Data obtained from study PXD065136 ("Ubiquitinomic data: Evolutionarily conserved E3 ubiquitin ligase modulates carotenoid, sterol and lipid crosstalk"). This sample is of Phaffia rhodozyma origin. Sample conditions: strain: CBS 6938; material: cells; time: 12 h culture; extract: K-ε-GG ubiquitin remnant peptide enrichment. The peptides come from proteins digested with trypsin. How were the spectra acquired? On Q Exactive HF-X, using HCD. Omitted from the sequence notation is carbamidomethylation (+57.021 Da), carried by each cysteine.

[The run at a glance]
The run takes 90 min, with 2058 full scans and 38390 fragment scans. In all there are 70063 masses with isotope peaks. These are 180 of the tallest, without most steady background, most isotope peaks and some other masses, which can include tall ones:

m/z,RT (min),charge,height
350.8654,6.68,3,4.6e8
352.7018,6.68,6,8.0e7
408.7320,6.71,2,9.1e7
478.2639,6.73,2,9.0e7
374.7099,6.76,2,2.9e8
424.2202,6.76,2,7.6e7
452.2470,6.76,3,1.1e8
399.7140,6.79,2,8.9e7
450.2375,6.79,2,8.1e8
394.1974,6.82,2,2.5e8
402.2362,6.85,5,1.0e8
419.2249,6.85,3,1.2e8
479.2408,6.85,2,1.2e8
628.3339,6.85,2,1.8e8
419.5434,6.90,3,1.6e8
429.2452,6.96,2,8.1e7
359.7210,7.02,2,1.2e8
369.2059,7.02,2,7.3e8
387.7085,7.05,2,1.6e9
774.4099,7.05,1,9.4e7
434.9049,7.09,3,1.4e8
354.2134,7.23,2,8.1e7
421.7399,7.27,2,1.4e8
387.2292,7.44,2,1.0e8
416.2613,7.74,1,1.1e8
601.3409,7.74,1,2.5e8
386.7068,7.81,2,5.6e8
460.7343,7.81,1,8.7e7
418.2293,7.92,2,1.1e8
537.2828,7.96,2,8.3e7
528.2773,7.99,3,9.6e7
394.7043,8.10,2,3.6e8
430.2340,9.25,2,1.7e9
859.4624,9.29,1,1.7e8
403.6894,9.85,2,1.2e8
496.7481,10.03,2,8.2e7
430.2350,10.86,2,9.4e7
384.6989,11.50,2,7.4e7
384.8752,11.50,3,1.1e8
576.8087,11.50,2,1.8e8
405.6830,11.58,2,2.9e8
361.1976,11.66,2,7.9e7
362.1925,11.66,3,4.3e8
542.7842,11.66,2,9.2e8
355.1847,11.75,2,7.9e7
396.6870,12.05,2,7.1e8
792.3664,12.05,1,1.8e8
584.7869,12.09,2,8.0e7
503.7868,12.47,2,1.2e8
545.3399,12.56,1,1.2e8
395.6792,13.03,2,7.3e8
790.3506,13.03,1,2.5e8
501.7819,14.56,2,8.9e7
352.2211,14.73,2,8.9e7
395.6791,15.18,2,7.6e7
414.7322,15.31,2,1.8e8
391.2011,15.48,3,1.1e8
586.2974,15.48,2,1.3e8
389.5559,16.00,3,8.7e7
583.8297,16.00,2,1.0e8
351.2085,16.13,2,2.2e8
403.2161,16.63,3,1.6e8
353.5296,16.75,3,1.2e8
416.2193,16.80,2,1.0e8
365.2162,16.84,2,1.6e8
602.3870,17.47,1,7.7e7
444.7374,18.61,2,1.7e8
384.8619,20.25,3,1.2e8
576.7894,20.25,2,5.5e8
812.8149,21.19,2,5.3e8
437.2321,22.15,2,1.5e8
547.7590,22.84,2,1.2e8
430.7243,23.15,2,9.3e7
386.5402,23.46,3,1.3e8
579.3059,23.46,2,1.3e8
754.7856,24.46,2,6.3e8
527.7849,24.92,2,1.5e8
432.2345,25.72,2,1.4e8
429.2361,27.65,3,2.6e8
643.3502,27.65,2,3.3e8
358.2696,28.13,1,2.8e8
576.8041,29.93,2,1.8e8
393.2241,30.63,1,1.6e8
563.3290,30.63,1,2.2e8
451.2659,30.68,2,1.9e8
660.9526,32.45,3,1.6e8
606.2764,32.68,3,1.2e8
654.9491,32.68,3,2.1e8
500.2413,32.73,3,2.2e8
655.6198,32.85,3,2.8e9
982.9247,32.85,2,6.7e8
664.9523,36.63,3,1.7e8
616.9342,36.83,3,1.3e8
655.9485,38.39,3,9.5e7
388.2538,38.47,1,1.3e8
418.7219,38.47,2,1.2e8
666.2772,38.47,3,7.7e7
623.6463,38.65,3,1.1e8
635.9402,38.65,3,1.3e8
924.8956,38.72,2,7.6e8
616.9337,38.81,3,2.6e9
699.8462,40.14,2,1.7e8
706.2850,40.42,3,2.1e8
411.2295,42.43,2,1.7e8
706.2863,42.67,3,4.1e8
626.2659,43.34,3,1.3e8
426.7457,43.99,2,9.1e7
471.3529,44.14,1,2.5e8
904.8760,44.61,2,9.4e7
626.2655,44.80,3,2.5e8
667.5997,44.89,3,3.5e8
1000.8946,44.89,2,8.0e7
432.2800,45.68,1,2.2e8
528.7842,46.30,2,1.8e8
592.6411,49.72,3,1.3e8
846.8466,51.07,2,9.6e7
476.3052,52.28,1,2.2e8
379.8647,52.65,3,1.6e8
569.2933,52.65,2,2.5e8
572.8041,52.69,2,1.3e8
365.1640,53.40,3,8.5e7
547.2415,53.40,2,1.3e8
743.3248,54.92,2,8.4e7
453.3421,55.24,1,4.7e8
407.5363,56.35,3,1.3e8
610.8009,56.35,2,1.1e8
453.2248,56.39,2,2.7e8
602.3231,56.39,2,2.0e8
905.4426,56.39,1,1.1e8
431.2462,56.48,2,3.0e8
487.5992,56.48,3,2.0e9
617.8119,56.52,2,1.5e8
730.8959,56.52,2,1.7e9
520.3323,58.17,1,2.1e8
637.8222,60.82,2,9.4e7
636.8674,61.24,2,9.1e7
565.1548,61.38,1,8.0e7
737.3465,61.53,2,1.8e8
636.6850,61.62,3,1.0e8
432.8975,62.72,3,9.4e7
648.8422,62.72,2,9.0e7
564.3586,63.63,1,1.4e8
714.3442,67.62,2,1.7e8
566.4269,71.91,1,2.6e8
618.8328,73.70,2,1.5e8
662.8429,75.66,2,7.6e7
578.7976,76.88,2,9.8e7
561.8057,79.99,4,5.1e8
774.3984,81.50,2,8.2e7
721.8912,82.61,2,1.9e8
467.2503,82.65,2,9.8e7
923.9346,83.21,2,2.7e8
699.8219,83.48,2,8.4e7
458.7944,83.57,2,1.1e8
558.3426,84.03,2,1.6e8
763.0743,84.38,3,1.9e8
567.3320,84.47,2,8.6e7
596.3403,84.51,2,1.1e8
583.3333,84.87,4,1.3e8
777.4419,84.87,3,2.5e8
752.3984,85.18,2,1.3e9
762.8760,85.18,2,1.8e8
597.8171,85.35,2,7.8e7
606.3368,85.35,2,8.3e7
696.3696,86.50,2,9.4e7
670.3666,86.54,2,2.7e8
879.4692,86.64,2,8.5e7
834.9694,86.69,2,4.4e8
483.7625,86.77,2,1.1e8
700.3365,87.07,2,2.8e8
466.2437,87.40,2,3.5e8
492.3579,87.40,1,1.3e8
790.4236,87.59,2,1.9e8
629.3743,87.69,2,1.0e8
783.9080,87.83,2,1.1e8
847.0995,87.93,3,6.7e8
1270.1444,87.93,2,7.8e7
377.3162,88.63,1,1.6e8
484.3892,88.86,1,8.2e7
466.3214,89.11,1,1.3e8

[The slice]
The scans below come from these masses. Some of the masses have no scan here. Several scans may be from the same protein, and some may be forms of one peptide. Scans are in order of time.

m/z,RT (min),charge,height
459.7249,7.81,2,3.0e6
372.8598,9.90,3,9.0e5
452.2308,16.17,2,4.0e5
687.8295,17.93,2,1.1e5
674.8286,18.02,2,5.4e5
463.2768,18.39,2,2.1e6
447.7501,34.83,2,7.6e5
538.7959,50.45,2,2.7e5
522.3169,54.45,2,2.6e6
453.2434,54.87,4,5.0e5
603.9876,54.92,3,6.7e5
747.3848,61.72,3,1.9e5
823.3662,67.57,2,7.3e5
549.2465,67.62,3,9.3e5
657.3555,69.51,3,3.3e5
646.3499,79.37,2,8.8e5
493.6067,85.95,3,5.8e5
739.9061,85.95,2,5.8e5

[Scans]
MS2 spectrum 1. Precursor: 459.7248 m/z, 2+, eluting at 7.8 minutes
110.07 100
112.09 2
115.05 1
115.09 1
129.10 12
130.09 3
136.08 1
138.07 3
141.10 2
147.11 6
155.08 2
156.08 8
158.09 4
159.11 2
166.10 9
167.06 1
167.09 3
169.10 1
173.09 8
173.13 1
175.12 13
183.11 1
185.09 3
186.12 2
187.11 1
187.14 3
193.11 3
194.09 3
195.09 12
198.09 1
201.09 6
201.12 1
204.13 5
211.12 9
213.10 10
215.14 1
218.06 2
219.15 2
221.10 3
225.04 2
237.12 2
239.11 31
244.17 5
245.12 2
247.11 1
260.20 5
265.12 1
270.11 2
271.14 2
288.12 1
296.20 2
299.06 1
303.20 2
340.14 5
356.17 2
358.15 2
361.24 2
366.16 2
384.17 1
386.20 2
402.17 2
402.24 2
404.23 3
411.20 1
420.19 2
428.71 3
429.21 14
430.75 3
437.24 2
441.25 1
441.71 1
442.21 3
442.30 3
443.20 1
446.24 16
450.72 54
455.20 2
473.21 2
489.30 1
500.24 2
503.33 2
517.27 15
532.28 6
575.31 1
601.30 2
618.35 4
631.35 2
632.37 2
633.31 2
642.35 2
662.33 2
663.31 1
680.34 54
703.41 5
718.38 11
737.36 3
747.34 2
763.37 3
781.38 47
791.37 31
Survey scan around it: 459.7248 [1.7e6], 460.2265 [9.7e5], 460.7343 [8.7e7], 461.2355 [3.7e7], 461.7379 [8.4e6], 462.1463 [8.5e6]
Rank 1: HTYAPSSR (firm, 99%)
Peak identities: 175.12 -> y1, 446.24 -> y4, 517.27 -> y5, 680.34 -> y6, 781.38 -> y7, 239.11 -> b2, 402.17 -> b3, 473.21 -> b4, 158.09 -> y1-NH3, 245.12 -> y2-NH3, 429.21 -> y4-NH3, 500.24 -> y5-NH3, 662.33 -> y6-H2O, 663.31 -> y6-NH3, 763.37 -> y7-H2O, 221.10 -> b2-H2O, 384.17 -> b3-H2O, 455.20 -> b4-H2O, 211.12 -> a2, 450.72 -> prec-H2O^2+, 141.10 -> int(AP-CO), 169.10 -> int(AP), 185.09 -> int(PS), 237.12 -> int(TY-CO), 247.11 -> int(TY-H2O), 265.12 -> int(TY), 110.07 -> immonium H, 112.09 -> immonium R-NH3, 136.08 -> immonium Y

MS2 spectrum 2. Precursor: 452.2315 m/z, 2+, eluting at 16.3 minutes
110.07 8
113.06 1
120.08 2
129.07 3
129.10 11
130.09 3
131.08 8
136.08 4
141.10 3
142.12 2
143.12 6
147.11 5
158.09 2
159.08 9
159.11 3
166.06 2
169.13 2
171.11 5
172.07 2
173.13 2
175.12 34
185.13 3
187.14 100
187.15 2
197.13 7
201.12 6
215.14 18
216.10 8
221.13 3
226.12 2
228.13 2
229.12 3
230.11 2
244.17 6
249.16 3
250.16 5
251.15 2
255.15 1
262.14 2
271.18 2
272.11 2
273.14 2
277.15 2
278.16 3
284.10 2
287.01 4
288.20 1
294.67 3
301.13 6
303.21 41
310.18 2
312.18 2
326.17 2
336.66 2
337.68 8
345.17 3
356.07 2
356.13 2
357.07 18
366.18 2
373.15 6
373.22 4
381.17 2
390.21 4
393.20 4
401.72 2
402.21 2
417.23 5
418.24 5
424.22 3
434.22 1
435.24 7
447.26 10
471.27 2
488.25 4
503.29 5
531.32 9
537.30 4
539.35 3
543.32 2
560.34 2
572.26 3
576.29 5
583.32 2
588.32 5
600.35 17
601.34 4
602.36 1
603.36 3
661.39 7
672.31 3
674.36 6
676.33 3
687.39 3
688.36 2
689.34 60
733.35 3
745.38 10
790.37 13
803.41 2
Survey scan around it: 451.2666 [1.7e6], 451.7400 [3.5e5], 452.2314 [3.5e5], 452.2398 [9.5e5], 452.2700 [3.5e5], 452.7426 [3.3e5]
Rank 1: SAGSIDTPR (fair, 80%)
Peak identities: 175.12 -> y1, 373.22 -> y3, 488.25 -> y4, 688.36 -> y6, 745.38 -> y7, 159.08 -> b2, 216.10 -> b3, 158.09 -> y1-NH3, 255.15 -> y2-NH3, 583.32 -> y5-H2O, 131.08 -> a2

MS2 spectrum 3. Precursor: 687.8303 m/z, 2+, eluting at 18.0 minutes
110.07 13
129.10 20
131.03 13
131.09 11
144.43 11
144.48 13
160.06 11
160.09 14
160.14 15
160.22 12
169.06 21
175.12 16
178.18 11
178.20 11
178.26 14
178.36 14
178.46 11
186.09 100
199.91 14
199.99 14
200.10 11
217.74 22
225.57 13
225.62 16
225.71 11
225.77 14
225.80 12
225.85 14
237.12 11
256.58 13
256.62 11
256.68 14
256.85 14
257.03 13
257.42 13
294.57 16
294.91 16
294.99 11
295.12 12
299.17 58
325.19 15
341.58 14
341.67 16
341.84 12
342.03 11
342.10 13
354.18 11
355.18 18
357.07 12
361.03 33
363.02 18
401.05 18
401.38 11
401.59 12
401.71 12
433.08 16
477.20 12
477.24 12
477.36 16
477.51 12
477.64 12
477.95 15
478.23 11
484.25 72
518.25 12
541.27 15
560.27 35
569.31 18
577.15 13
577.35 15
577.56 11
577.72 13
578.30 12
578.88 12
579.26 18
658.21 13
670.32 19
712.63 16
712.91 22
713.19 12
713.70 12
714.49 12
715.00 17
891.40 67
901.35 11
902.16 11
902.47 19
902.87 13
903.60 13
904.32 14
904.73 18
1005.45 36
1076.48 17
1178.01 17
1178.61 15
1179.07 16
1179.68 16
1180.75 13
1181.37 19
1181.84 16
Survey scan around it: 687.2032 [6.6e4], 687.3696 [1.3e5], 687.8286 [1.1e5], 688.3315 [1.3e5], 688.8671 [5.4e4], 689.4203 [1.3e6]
Rank 1: ANLANPNTSEESK (fair, 70%)
Peak identities: 579.26 -> y5, 891.40 -> y8, 1005.45 -> y9, 1076.48 -> y10, 186.09 -> b2, 299.17 -> b3, 484.25 -> b5, 129.10 -> y1-H2O, 169.06 -> b2-NH3

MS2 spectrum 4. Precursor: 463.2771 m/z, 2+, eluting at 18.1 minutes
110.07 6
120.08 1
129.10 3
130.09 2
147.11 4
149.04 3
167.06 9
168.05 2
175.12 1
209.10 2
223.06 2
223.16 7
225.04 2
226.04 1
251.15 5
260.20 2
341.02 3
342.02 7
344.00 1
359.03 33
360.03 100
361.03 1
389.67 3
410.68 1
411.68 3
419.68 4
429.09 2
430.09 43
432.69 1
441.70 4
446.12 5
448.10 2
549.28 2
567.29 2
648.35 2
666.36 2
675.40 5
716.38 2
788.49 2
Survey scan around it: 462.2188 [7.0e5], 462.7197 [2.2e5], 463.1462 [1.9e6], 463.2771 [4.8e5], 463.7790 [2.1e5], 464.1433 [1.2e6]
Rank 1: HITQSVLK (good, 90%)
Peak identities: 147.11 -> y1, 260.20 -> y2, 675.40 -> y6, 788.49 -> y7, 251.15 -> b2, 567.29 -> b5, 666.36 -> b6, 129.10 -> y1-H2O, 130.09 -> y1-NH3, 549.28 -> b5-H2O, 648.35 -> b6-H2O, 223.16 -> a2, 110.07 -> immonium H

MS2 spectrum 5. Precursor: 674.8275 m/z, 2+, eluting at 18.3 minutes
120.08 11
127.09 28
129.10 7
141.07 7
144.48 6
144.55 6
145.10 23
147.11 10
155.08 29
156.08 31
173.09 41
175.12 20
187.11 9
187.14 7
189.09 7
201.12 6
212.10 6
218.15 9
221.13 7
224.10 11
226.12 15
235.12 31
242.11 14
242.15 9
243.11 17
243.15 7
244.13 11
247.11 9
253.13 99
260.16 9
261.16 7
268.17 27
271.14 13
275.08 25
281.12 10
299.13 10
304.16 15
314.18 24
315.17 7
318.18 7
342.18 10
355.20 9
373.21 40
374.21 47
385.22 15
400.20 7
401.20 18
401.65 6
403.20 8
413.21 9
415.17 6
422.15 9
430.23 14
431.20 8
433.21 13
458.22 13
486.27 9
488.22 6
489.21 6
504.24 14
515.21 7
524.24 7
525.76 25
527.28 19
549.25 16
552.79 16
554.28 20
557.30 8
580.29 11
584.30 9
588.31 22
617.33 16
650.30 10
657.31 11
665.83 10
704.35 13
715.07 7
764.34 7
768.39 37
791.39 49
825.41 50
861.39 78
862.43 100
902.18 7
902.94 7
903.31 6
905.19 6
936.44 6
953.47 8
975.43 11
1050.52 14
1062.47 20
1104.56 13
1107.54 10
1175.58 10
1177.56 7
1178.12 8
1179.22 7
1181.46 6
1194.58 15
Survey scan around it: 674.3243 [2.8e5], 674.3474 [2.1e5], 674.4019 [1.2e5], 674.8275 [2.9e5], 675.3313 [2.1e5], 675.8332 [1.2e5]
Rank 1: ATLSNPNTSDEAK with an M+1 precursor (firm, 99%)
Peak identities: 147.11 -> y1, 218.15 -> y2, 549.25 -> y5, 650.30 -> y6, 764.34 -> y7, 861.39 -> y8, 431.20 -> y8^2+, 975.43 -> y9, 488.22 -> y9^2+, 1062.47 -> y10, 173.09 -> b2, 373.21 -> b4, 584.30 -> b6, 129.10 -> y1-H2O, 201.12 -> y2-NH3, 155.08 -> b2-H2O, 268.17 -> b3-H2O, 355.20 -> b4-H2O, 145.10 -> a2, 281.12 -> int(SNP-H2O), 299.13 -> int(SNP), 315.17 -> int(LSN), 515.21 -> int(PNTSD)

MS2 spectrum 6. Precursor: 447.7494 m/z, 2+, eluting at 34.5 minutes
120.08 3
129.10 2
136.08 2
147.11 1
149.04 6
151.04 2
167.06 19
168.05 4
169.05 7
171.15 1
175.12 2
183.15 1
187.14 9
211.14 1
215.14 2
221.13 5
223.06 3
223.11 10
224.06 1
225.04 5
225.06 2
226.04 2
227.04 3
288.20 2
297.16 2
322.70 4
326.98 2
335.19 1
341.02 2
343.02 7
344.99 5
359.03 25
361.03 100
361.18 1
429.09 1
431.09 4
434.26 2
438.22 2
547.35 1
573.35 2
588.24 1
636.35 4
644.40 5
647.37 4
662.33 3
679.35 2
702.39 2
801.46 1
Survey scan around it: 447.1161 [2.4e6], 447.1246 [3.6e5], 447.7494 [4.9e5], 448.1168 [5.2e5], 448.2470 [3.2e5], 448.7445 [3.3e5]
Rank 1: SYPLVSTK (good, 90%)
Peak identities: 147.11 -> y1, 335.19 -> y3, 434.26 -> y4, 547.35 -> y5, 644.40 -> y6, 322.70 -> y6^2+, 129.10 -> y1-H2O, 223.11 -> a2, 136.08 -> immonium Y

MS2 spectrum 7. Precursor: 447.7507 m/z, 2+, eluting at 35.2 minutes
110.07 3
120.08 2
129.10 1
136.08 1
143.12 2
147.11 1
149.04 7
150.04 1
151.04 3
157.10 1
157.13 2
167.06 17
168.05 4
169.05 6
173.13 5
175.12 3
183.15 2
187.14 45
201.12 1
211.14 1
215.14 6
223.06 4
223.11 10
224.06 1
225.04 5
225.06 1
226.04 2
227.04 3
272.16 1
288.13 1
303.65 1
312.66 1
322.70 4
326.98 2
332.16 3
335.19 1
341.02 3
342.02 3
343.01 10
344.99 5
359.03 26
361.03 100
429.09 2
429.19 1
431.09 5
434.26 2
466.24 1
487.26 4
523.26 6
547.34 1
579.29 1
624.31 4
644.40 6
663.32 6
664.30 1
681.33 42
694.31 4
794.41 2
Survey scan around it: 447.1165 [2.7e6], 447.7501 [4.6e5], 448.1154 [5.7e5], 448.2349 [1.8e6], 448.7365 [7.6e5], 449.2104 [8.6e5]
Same precursor as scan 6. Shared peaks include scan 6's y1, y3, y4, y5, y6 and y6^2+.
Rank 1: SYPLVSTK (good, 90%)
Peak identities: 147.11 -> y1, 335.19 -> y3, 434.26 -> y4, 547.34 -> y5, 644.40 -> y6, 322.70 -> y6^2+, 129.10 -> y1-H2O, 223.11 -> a2, 136.08 -> immonium Y
Likely also present: TLGTGSFGR, charge 2, m/z 448.24; its peaks: 175.12 -> y1, 215.14 -> b2, 272.16 -> b3, 466.24 -> y4, 523.26 -> y5, 624.31 -> y6, 681.33 -> y7, 794.41 -> y8

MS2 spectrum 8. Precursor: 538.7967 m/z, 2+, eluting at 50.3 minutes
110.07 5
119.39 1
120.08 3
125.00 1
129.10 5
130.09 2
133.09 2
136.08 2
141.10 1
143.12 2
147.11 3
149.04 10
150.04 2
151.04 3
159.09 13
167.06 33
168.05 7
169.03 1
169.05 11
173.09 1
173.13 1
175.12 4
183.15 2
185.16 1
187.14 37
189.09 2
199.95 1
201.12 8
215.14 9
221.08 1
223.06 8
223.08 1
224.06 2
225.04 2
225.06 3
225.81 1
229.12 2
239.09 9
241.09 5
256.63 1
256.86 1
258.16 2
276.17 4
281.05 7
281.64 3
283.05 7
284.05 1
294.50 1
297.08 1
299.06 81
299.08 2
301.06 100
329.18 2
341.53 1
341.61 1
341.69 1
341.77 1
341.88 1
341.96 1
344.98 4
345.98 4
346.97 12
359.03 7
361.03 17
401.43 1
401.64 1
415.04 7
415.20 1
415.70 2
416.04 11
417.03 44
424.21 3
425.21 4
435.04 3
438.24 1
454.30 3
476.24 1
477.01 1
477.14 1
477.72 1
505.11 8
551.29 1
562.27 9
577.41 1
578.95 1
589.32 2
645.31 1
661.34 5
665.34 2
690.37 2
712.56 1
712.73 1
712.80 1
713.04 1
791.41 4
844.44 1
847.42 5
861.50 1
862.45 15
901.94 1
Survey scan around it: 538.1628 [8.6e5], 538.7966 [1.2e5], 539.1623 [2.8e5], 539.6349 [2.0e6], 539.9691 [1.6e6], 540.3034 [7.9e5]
Rank 1: TIATTLEEAK (good, 90%)
Peak identities: 147.11 -> y1, 476.24 -> y4, 589.32 -> y5, 690.37 -> y6, 791.41 -> y7, 862.45 -> y8, 215.14 -> b2, 129.10 -> y1-H2O, 130.09 -> y1-NH3, 201.12 -> y2-NH3, 329.18 -> y3-H2O, 844.44 -> y8-H2O, 187.14 -> a2
Likely also present: DIWVHSYR, charge 2, m/z 538.27; its peaks: 175.12 -> y1, 229.12 -> b2, 415.20 -> b3, 425.21 -> y3, 562.27 -> y4, 661.34 -> y5, 847.42 -> y6

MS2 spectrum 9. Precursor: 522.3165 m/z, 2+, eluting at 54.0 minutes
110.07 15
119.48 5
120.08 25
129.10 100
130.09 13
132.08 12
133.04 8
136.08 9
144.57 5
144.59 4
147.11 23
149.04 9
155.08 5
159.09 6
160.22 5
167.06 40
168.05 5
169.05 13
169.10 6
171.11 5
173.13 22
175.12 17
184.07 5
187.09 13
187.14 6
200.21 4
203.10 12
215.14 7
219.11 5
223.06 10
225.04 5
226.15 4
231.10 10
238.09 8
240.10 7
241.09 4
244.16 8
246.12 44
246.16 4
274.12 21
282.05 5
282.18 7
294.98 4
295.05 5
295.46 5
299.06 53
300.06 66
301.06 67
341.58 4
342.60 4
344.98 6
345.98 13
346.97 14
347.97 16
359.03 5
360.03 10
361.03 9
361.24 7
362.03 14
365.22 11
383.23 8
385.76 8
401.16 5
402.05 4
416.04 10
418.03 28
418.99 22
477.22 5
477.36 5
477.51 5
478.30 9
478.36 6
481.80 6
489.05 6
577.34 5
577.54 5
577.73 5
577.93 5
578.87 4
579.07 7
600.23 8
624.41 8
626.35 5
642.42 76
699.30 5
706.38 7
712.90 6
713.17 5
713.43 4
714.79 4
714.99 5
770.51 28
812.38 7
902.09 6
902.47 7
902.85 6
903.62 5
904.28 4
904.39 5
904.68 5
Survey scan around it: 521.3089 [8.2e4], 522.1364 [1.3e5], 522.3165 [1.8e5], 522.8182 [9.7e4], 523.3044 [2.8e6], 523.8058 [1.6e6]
Rank 1: SWKPAITIK (good, 90%)
Peak identities: 147.11 -> y1, 361.24 -> y3, 642.42 -> y6, 770.51 -> y7, 385.76 -> y7^2+, 274.12 -> b2, 129.10 -> y1-H2O, 130.09 -> y1-NH3, 624.41 -> y6-H2O, 246.12 -> a2, 159.09 -> immonium W

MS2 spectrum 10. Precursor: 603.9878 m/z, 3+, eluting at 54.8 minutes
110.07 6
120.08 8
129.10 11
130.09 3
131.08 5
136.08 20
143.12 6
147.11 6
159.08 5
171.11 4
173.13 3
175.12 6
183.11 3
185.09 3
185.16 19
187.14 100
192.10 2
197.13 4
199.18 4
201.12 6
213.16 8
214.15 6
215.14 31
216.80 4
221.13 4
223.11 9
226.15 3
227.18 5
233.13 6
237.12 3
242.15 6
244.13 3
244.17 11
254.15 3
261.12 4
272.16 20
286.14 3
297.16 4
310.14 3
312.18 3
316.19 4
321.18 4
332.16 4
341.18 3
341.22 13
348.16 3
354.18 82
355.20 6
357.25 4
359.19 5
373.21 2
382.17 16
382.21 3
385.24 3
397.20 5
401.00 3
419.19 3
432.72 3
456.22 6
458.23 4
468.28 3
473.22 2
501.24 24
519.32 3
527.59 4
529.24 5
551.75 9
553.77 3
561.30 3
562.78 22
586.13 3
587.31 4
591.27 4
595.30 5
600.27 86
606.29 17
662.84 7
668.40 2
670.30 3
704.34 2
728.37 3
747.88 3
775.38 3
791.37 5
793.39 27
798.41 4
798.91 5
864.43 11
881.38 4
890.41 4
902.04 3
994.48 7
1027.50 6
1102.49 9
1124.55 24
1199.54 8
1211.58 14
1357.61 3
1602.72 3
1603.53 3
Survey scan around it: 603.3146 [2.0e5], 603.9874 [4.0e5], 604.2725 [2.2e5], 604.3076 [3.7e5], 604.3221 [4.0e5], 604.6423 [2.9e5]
Rank 1: TLTGIISPYAPTHHSSK (firm, 99%)
Peak identities: 147.11 -> y1, 321.18 -> y3, 458.23 -> y4, 595.30 -> y5, 793.39 -> y7, 397.20 -> y7^2+, 864.43 -> y8, 432.72 -> y8^2+, 1027.50 -> y9, 1124.55 -> y10, 562.78 -> y10^2+, 1211.58 -> y11, 606.29 -> y11^2+, 662.84 -> y12^2+, 747.88 -> y14^2+, 798.41 -> y15^2+, 215.14 -> b2, 316.19 -> b3, 373.21 -> b4, 129.10 -> y1-H2O, 130.09 -> y1-NH3, 775.38 -> y7-H2O, 553.77 -> y10-H2O^2+, 197.13 -> b2-H2O, 355.20 -> b4-H2O, 468.28 -> b5-H2O, 668.40 -> b7-H2O, 187.14 -> a2, 254.15 -> int(LTG-H2O), 272.16 -> int(LTG), 332.16 -> int(PYA), 348.16 -> int(SPY), 385.24 -> int(LTGI), 419.19 -> int(SPYA), 473.22 -> int(PTHH), 110.07 -> immonium H, 136.08 -> immonium Y, 798.91 -> y15^2+ M+1

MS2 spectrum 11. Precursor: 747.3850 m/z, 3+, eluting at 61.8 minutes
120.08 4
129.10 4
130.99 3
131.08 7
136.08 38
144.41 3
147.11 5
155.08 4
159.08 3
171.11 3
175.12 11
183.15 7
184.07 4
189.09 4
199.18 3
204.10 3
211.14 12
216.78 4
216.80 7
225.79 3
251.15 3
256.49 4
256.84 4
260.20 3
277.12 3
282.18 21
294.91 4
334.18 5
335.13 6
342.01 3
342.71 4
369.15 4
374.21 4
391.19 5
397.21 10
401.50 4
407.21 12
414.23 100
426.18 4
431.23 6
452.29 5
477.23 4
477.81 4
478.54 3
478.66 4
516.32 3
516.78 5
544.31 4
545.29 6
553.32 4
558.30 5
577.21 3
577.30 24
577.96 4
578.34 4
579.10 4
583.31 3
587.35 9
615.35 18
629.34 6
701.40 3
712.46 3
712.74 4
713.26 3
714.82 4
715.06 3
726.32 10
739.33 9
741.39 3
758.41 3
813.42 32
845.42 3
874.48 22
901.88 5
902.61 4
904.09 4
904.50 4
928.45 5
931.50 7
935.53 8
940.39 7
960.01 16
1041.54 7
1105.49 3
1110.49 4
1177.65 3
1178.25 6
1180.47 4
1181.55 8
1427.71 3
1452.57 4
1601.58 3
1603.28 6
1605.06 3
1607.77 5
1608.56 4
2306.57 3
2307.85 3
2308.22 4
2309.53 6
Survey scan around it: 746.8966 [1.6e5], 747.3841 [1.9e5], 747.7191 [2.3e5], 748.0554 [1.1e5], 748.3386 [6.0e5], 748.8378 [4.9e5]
Rank 1: SAYGNPVRPGLSIDPSAQSAPR (firm, 99%)
Peak identities: 175.12 -> y1, 558.30 -> y5, 629.34 -> y6, 813.42 -> y8, 407.21 -> y8^2+, 928.45 -> y9, 1041.54 -> y10, 874.48 -> y17^2+, 931.50 -> y18^2+, 960.01 -> y19^2+, 159.08 -> b2, 845.42 -> b8, 131.08 -> a2, 741.39 -> prec-H2O^3+, 335.13 -> int(YGN), 583.31 -> int(PGLSID), 136.08 -> immonium Y

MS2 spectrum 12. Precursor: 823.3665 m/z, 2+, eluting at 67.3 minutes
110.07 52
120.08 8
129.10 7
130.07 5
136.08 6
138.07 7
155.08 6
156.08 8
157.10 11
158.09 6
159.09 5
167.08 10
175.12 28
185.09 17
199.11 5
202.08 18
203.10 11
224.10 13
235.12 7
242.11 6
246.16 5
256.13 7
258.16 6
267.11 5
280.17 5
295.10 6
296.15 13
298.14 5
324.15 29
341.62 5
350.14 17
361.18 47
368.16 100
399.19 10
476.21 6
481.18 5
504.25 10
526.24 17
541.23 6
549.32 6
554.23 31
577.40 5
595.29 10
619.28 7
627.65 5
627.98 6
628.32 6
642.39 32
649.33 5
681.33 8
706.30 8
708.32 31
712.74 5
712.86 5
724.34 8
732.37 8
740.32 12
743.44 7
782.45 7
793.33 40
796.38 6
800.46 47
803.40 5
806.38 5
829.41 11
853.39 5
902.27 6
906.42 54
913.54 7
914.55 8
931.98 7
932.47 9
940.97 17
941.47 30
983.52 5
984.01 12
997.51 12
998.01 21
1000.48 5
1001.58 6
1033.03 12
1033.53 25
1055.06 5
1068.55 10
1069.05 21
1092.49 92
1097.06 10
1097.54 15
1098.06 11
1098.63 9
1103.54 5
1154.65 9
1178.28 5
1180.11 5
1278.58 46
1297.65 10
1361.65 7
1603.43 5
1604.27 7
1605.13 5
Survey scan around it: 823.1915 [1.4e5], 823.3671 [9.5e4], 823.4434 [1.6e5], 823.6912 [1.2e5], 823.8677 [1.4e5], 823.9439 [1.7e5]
Rank 1: TEHWWLSTEDGER (firm, 99%)
Peak identities: 175.12 -> y1, 361.18 -> y3, 476.21 -> y4, 706.30 -> y6, 793.33 -> y7, 906.42 -> y8, 1092.49 -> y9, 1278.58 -> y10, 708.32 -> y11^2+, 368.16 -> b3, 554.23 -> b4, 740.32 -> b5, 853.39 -> b6, 158.09 -> y1-NH3, 350.14 -> b3-H2O, 203.10 -> a2, 526.24 -> a4, 267.11 -> int(EH), 296.15 -> int(HW-CO), 324.15 -> int(HW), 110.07 -> immonium H, 159.09 -> immonium W

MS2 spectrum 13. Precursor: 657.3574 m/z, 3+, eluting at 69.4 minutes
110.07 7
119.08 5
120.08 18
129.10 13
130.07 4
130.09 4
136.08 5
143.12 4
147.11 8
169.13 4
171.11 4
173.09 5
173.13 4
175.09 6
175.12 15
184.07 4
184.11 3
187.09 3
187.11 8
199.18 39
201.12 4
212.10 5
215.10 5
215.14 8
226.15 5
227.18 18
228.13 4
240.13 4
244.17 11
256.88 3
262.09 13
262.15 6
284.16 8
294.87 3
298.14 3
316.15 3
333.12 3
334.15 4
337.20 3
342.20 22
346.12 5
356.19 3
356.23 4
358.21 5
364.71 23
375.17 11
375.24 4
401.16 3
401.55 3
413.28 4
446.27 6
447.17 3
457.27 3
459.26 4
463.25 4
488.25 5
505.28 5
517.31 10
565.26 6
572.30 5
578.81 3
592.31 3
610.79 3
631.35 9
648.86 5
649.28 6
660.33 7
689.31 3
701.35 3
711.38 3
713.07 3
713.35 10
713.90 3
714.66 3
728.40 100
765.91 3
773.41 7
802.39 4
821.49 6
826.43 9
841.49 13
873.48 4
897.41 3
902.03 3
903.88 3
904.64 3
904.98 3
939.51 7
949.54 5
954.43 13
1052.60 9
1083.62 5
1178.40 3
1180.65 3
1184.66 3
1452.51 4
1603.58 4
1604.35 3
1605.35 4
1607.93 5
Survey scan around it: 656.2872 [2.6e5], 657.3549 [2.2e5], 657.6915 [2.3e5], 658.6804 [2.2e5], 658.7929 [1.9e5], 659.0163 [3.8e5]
Rank 1: LLDVTEDTK(+114.04)IPNAATVR (firm, 99%)
Peak identities: 175.12 -> y1, 375.24 -> y3, 446.27 -> y4, 517.31 -> y5, 631.35 -> y6, 728.40 -> y7, 364.71 -> y7^2+, 841.49 -> y8, 1083.62 -> y9, 227.18 -> b2, 342.20 -> b3, 358.21 -> y3-NH3, 711.38 -> y7-NH3, 356.19 -> y7-NH3^2+, 199.18 -> a2, 298.14 -> int(DVT-H2O), 316.15 -> int(DVT), 346.12 -> int(TED), 447.17 -> int(TEDT), 457.27 -> int(TK(+114.04)I), 572.30 -> int(DTK(+114.04)I)

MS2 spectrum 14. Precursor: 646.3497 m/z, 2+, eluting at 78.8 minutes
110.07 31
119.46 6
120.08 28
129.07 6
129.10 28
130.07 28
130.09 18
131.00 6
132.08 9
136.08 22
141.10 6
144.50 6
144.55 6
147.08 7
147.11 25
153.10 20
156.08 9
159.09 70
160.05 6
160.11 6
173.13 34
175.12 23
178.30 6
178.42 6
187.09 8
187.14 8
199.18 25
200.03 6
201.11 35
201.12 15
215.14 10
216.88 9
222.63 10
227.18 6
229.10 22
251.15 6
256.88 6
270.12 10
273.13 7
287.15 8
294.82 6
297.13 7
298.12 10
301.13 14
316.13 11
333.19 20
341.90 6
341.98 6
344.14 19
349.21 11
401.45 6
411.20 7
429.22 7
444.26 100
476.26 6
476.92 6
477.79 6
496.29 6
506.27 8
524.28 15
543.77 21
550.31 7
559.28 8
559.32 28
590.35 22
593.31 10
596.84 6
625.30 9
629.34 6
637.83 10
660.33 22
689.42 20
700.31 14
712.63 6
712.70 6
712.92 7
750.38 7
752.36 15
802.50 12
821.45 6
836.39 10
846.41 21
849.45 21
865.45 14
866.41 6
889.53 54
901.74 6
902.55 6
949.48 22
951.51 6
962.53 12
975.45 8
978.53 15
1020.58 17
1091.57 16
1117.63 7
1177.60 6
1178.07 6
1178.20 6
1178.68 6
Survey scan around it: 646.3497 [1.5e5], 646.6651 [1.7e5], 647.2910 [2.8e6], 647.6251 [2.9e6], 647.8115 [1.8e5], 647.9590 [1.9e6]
Rank 1: SSPMSLVLQTTK (firm, 99%)
Peak identities: 147.11 -> y1, 349.21 -> y3, 590.35 -> y5, 689.42 -> y6, 802.50 -> y7, 889.53 -> y8, 1020.58 -> y9, 1117.63 -> y10, 559.32 -> y10^2+, 129.10 -> y1-H2O, 130.09 -> y1-NH3, 550.31 -> y10-H2O^2+, 147.08 -> a2, 637.83 -> prec-NH3^2+
Likely also present: SLVSHPEVIEWTDPTAR, charge 3, m/z 646.33; its peaks: 175.12 -> y1, 201.12 -> b2, 444.26 -> y4, 524.28 -> b5, 559.28 -> y5, 660.33 -> y6, 750.38 -> b7, 846.41 -> y7, 849.45 -> b8, 962.53 -> b9, 975.45 -> y8, 1091.57 -> b10

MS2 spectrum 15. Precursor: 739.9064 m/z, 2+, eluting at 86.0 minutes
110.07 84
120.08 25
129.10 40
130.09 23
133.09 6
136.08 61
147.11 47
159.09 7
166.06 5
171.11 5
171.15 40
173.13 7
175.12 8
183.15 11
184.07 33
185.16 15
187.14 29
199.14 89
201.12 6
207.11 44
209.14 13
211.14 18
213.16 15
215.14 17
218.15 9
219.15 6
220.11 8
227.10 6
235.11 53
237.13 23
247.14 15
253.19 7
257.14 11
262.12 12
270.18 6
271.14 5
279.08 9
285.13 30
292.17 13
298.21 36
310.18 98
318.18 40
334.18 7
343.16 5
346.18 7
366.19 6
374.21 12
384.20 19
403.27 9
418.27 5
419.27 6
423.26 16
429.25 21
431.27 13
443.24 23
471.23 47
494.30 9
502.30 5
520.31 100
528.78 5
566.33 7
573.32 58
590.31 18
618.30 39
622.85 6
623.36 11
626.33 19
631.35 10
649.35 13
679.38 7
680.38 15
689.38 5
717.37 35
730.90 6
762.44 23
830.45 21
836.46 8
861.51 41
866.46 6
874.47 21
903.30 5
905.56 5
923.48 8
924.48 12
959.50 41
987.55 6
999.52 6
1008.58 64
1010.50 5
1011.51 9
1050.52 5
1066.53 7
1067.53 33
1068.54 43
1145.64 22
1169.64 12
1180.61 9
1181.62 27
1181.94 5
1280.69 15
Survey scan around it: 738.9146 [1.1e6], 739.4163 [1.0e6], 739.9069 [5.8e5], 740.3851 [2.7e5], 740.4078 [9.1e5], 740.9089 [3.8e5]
Rank 1: SFVHFVLEPLYK (firm, 99%)
Peak identities: 147.11 -> y1, 310.18 -> y2, 423.26 -> y3, 520.31 -> y4, 649.35 -> y5, 762.44 -> y6, 861.51 -> y7, 1008.58 -> y8, 1145.64 -> y9, 573.32 -> y9^2+, 622.85 -> y10^2+, 235.11 -> b2, 334.18 -> b3, 471.23 -> b4, 618.30 -> b5, 717.37 -> b6, 830.45 -> b7, 959.50 -> b8, 528.78 -> b9^2+, 1169.64 -> b10, 129.10 -> y1-H2O, 130.09 -> y1-NH3, 292.17 -> y2-H2O, 502.30 -> y4-H2O, 631.35 -> y5-H2O, 207.11 -> a2, 443.24 -> a4, 590.31 -> a5, 689.38 -> a6, 730.90 -> prec-H2O^2+, 183.15 -> int(PL-CO), 185.16 -> int(VL-CO), 209.14 -> int(VH-CO), 211.14 -> int(PL), 213.16 -> int(VL), 219.15 -> int(FV-CO), 227.10 -> int(EP), 237.13 -> int(VH), 247.14 -> int(FV), 257.14 -> int(HF-CO), 285.13 -> int(HF), 374.21 -> int(PLY), 384.20 -> int(FVH), 110.07 -> immonium H, 120.08 -> immonium F, 136.08 -> immonium Y
Likely also present: VVVLGSGWGGFTVAK, charge 2, m/z 738.91; its peaks: 199.14 -> b2, 218.15 -> y2, 298.21 -> b3, 418.27 -> y4, 679.38 -> y7, 1066.53 -> y11

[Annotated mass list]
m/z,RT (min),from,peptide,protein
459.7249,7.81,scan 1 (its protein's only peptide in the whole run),HTYAPSSR,Bhlh transcription factor-like protein (A0A0F7SER4) (rests on one peptide)
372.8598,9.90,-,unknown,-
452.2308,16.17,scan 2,SAGSIDTPR (uncertain),"p-loop containing nucleoside triphosphate hydrolase protein (A0A0F7SNQ3), if the peptide is right"
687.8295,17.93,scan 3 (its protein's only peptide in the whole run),ANLANPNTSEESK (uncertain),"Conidiation-specific protein 6 (A0A0F7SWN7), if the peptide is right (rests on one peptide)"
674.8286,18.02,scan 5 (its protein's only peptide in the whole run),ATLSNPNTSDEAK with an M+1 precursor,Conidiation-specific protein 6 (A0A0F7SWN7) (rests on one peptide)
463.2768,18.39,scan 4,HITQSVLK,p-loop containing nucleoside triphosphate hydrolase protein (A0A0F7SNQ3)
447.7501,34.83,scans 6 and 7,SYPLVSTK,p-loop containing nucleoside triphosphate hydrolase protein (A0A0F7SNQ3)
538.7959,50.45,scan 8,TIATTLEEAK,G-patch domain-containing protein (A0A0F7SWW2)
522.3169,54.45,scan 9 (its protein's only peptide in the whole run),SWKPAITIK,SUMO-conjugating enzyme UBC9 (A0A0F7SRW8) (rests on one peptide)
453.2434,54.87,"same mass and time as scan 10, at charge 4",TLTGIISPYAPTHHSSK,G-patch domain-containing protein (A0A0F7SWW2)
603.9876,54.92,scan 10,TLTGIISPYAPTHHSSK,G-patch domain-containing protein (A0A0F7SWW2)
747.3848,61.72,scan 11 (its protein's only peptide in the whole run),SAYGNPVRPGLSIDPSAQSAPR,Calcium calmodulin-dependent protein kinase kinase (A0A0F7SG07) (rests on one peptide)
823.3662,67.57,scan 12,TEHWWLSTEDGER,"RNA polymerase, subunit L (A0A0F7SWW8)"
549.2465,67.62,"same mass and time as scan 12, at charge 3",TEHWWLSTEDGER,"RNA polymerase, subunit L (A0A0F7SWW8)"
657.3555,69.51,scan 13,LLDVTEDTK(+114.04)IPNAATVR,"RNA polymerase, subunit L (A0A0F7SWW8)"
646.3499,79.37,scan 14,SSPMSLVLQTTK,p-loop containing nucleoside triphosphate hydrolase protein (A0A0F7SNQ3)
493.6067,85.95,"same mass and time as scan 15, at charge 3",SFVHFVLEPLYK,p-loop containing nucleoside triphosphate hydrolase protein (A0A0F7SNQ3)
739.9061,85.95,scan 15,SFVHFVLEPLYK,p-loop containing nucleoside triphosphate hydrolase protein (A0A0F7SNQ3)

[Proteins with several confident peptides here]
- Scans 4, 6, 7, 14 and 15: 4 peptides of p-loop containing nucleoside triphosphate hydrolase protein (A0A0F7SNQ3, Phaffia rhodozyma). These scans cover residues 201-212, 386-397, 600-607 and 631-638 of its 989 residues. Scan 2 may belong here too.
- Scans 8 and 10: 2 peptides of G-patch domain-containing protein (A0A0F7SWW2, Phaffia rhodozyma). These scans cover residues 97-113 and 155-164 of its 244 residues.
- Scans 12 and 13: 2 peptides of RNA polymerase, subunit L (A0A0F7SWW8, Phaffia rhodozyma). These scans cover residues 15-44 of its 181 residues.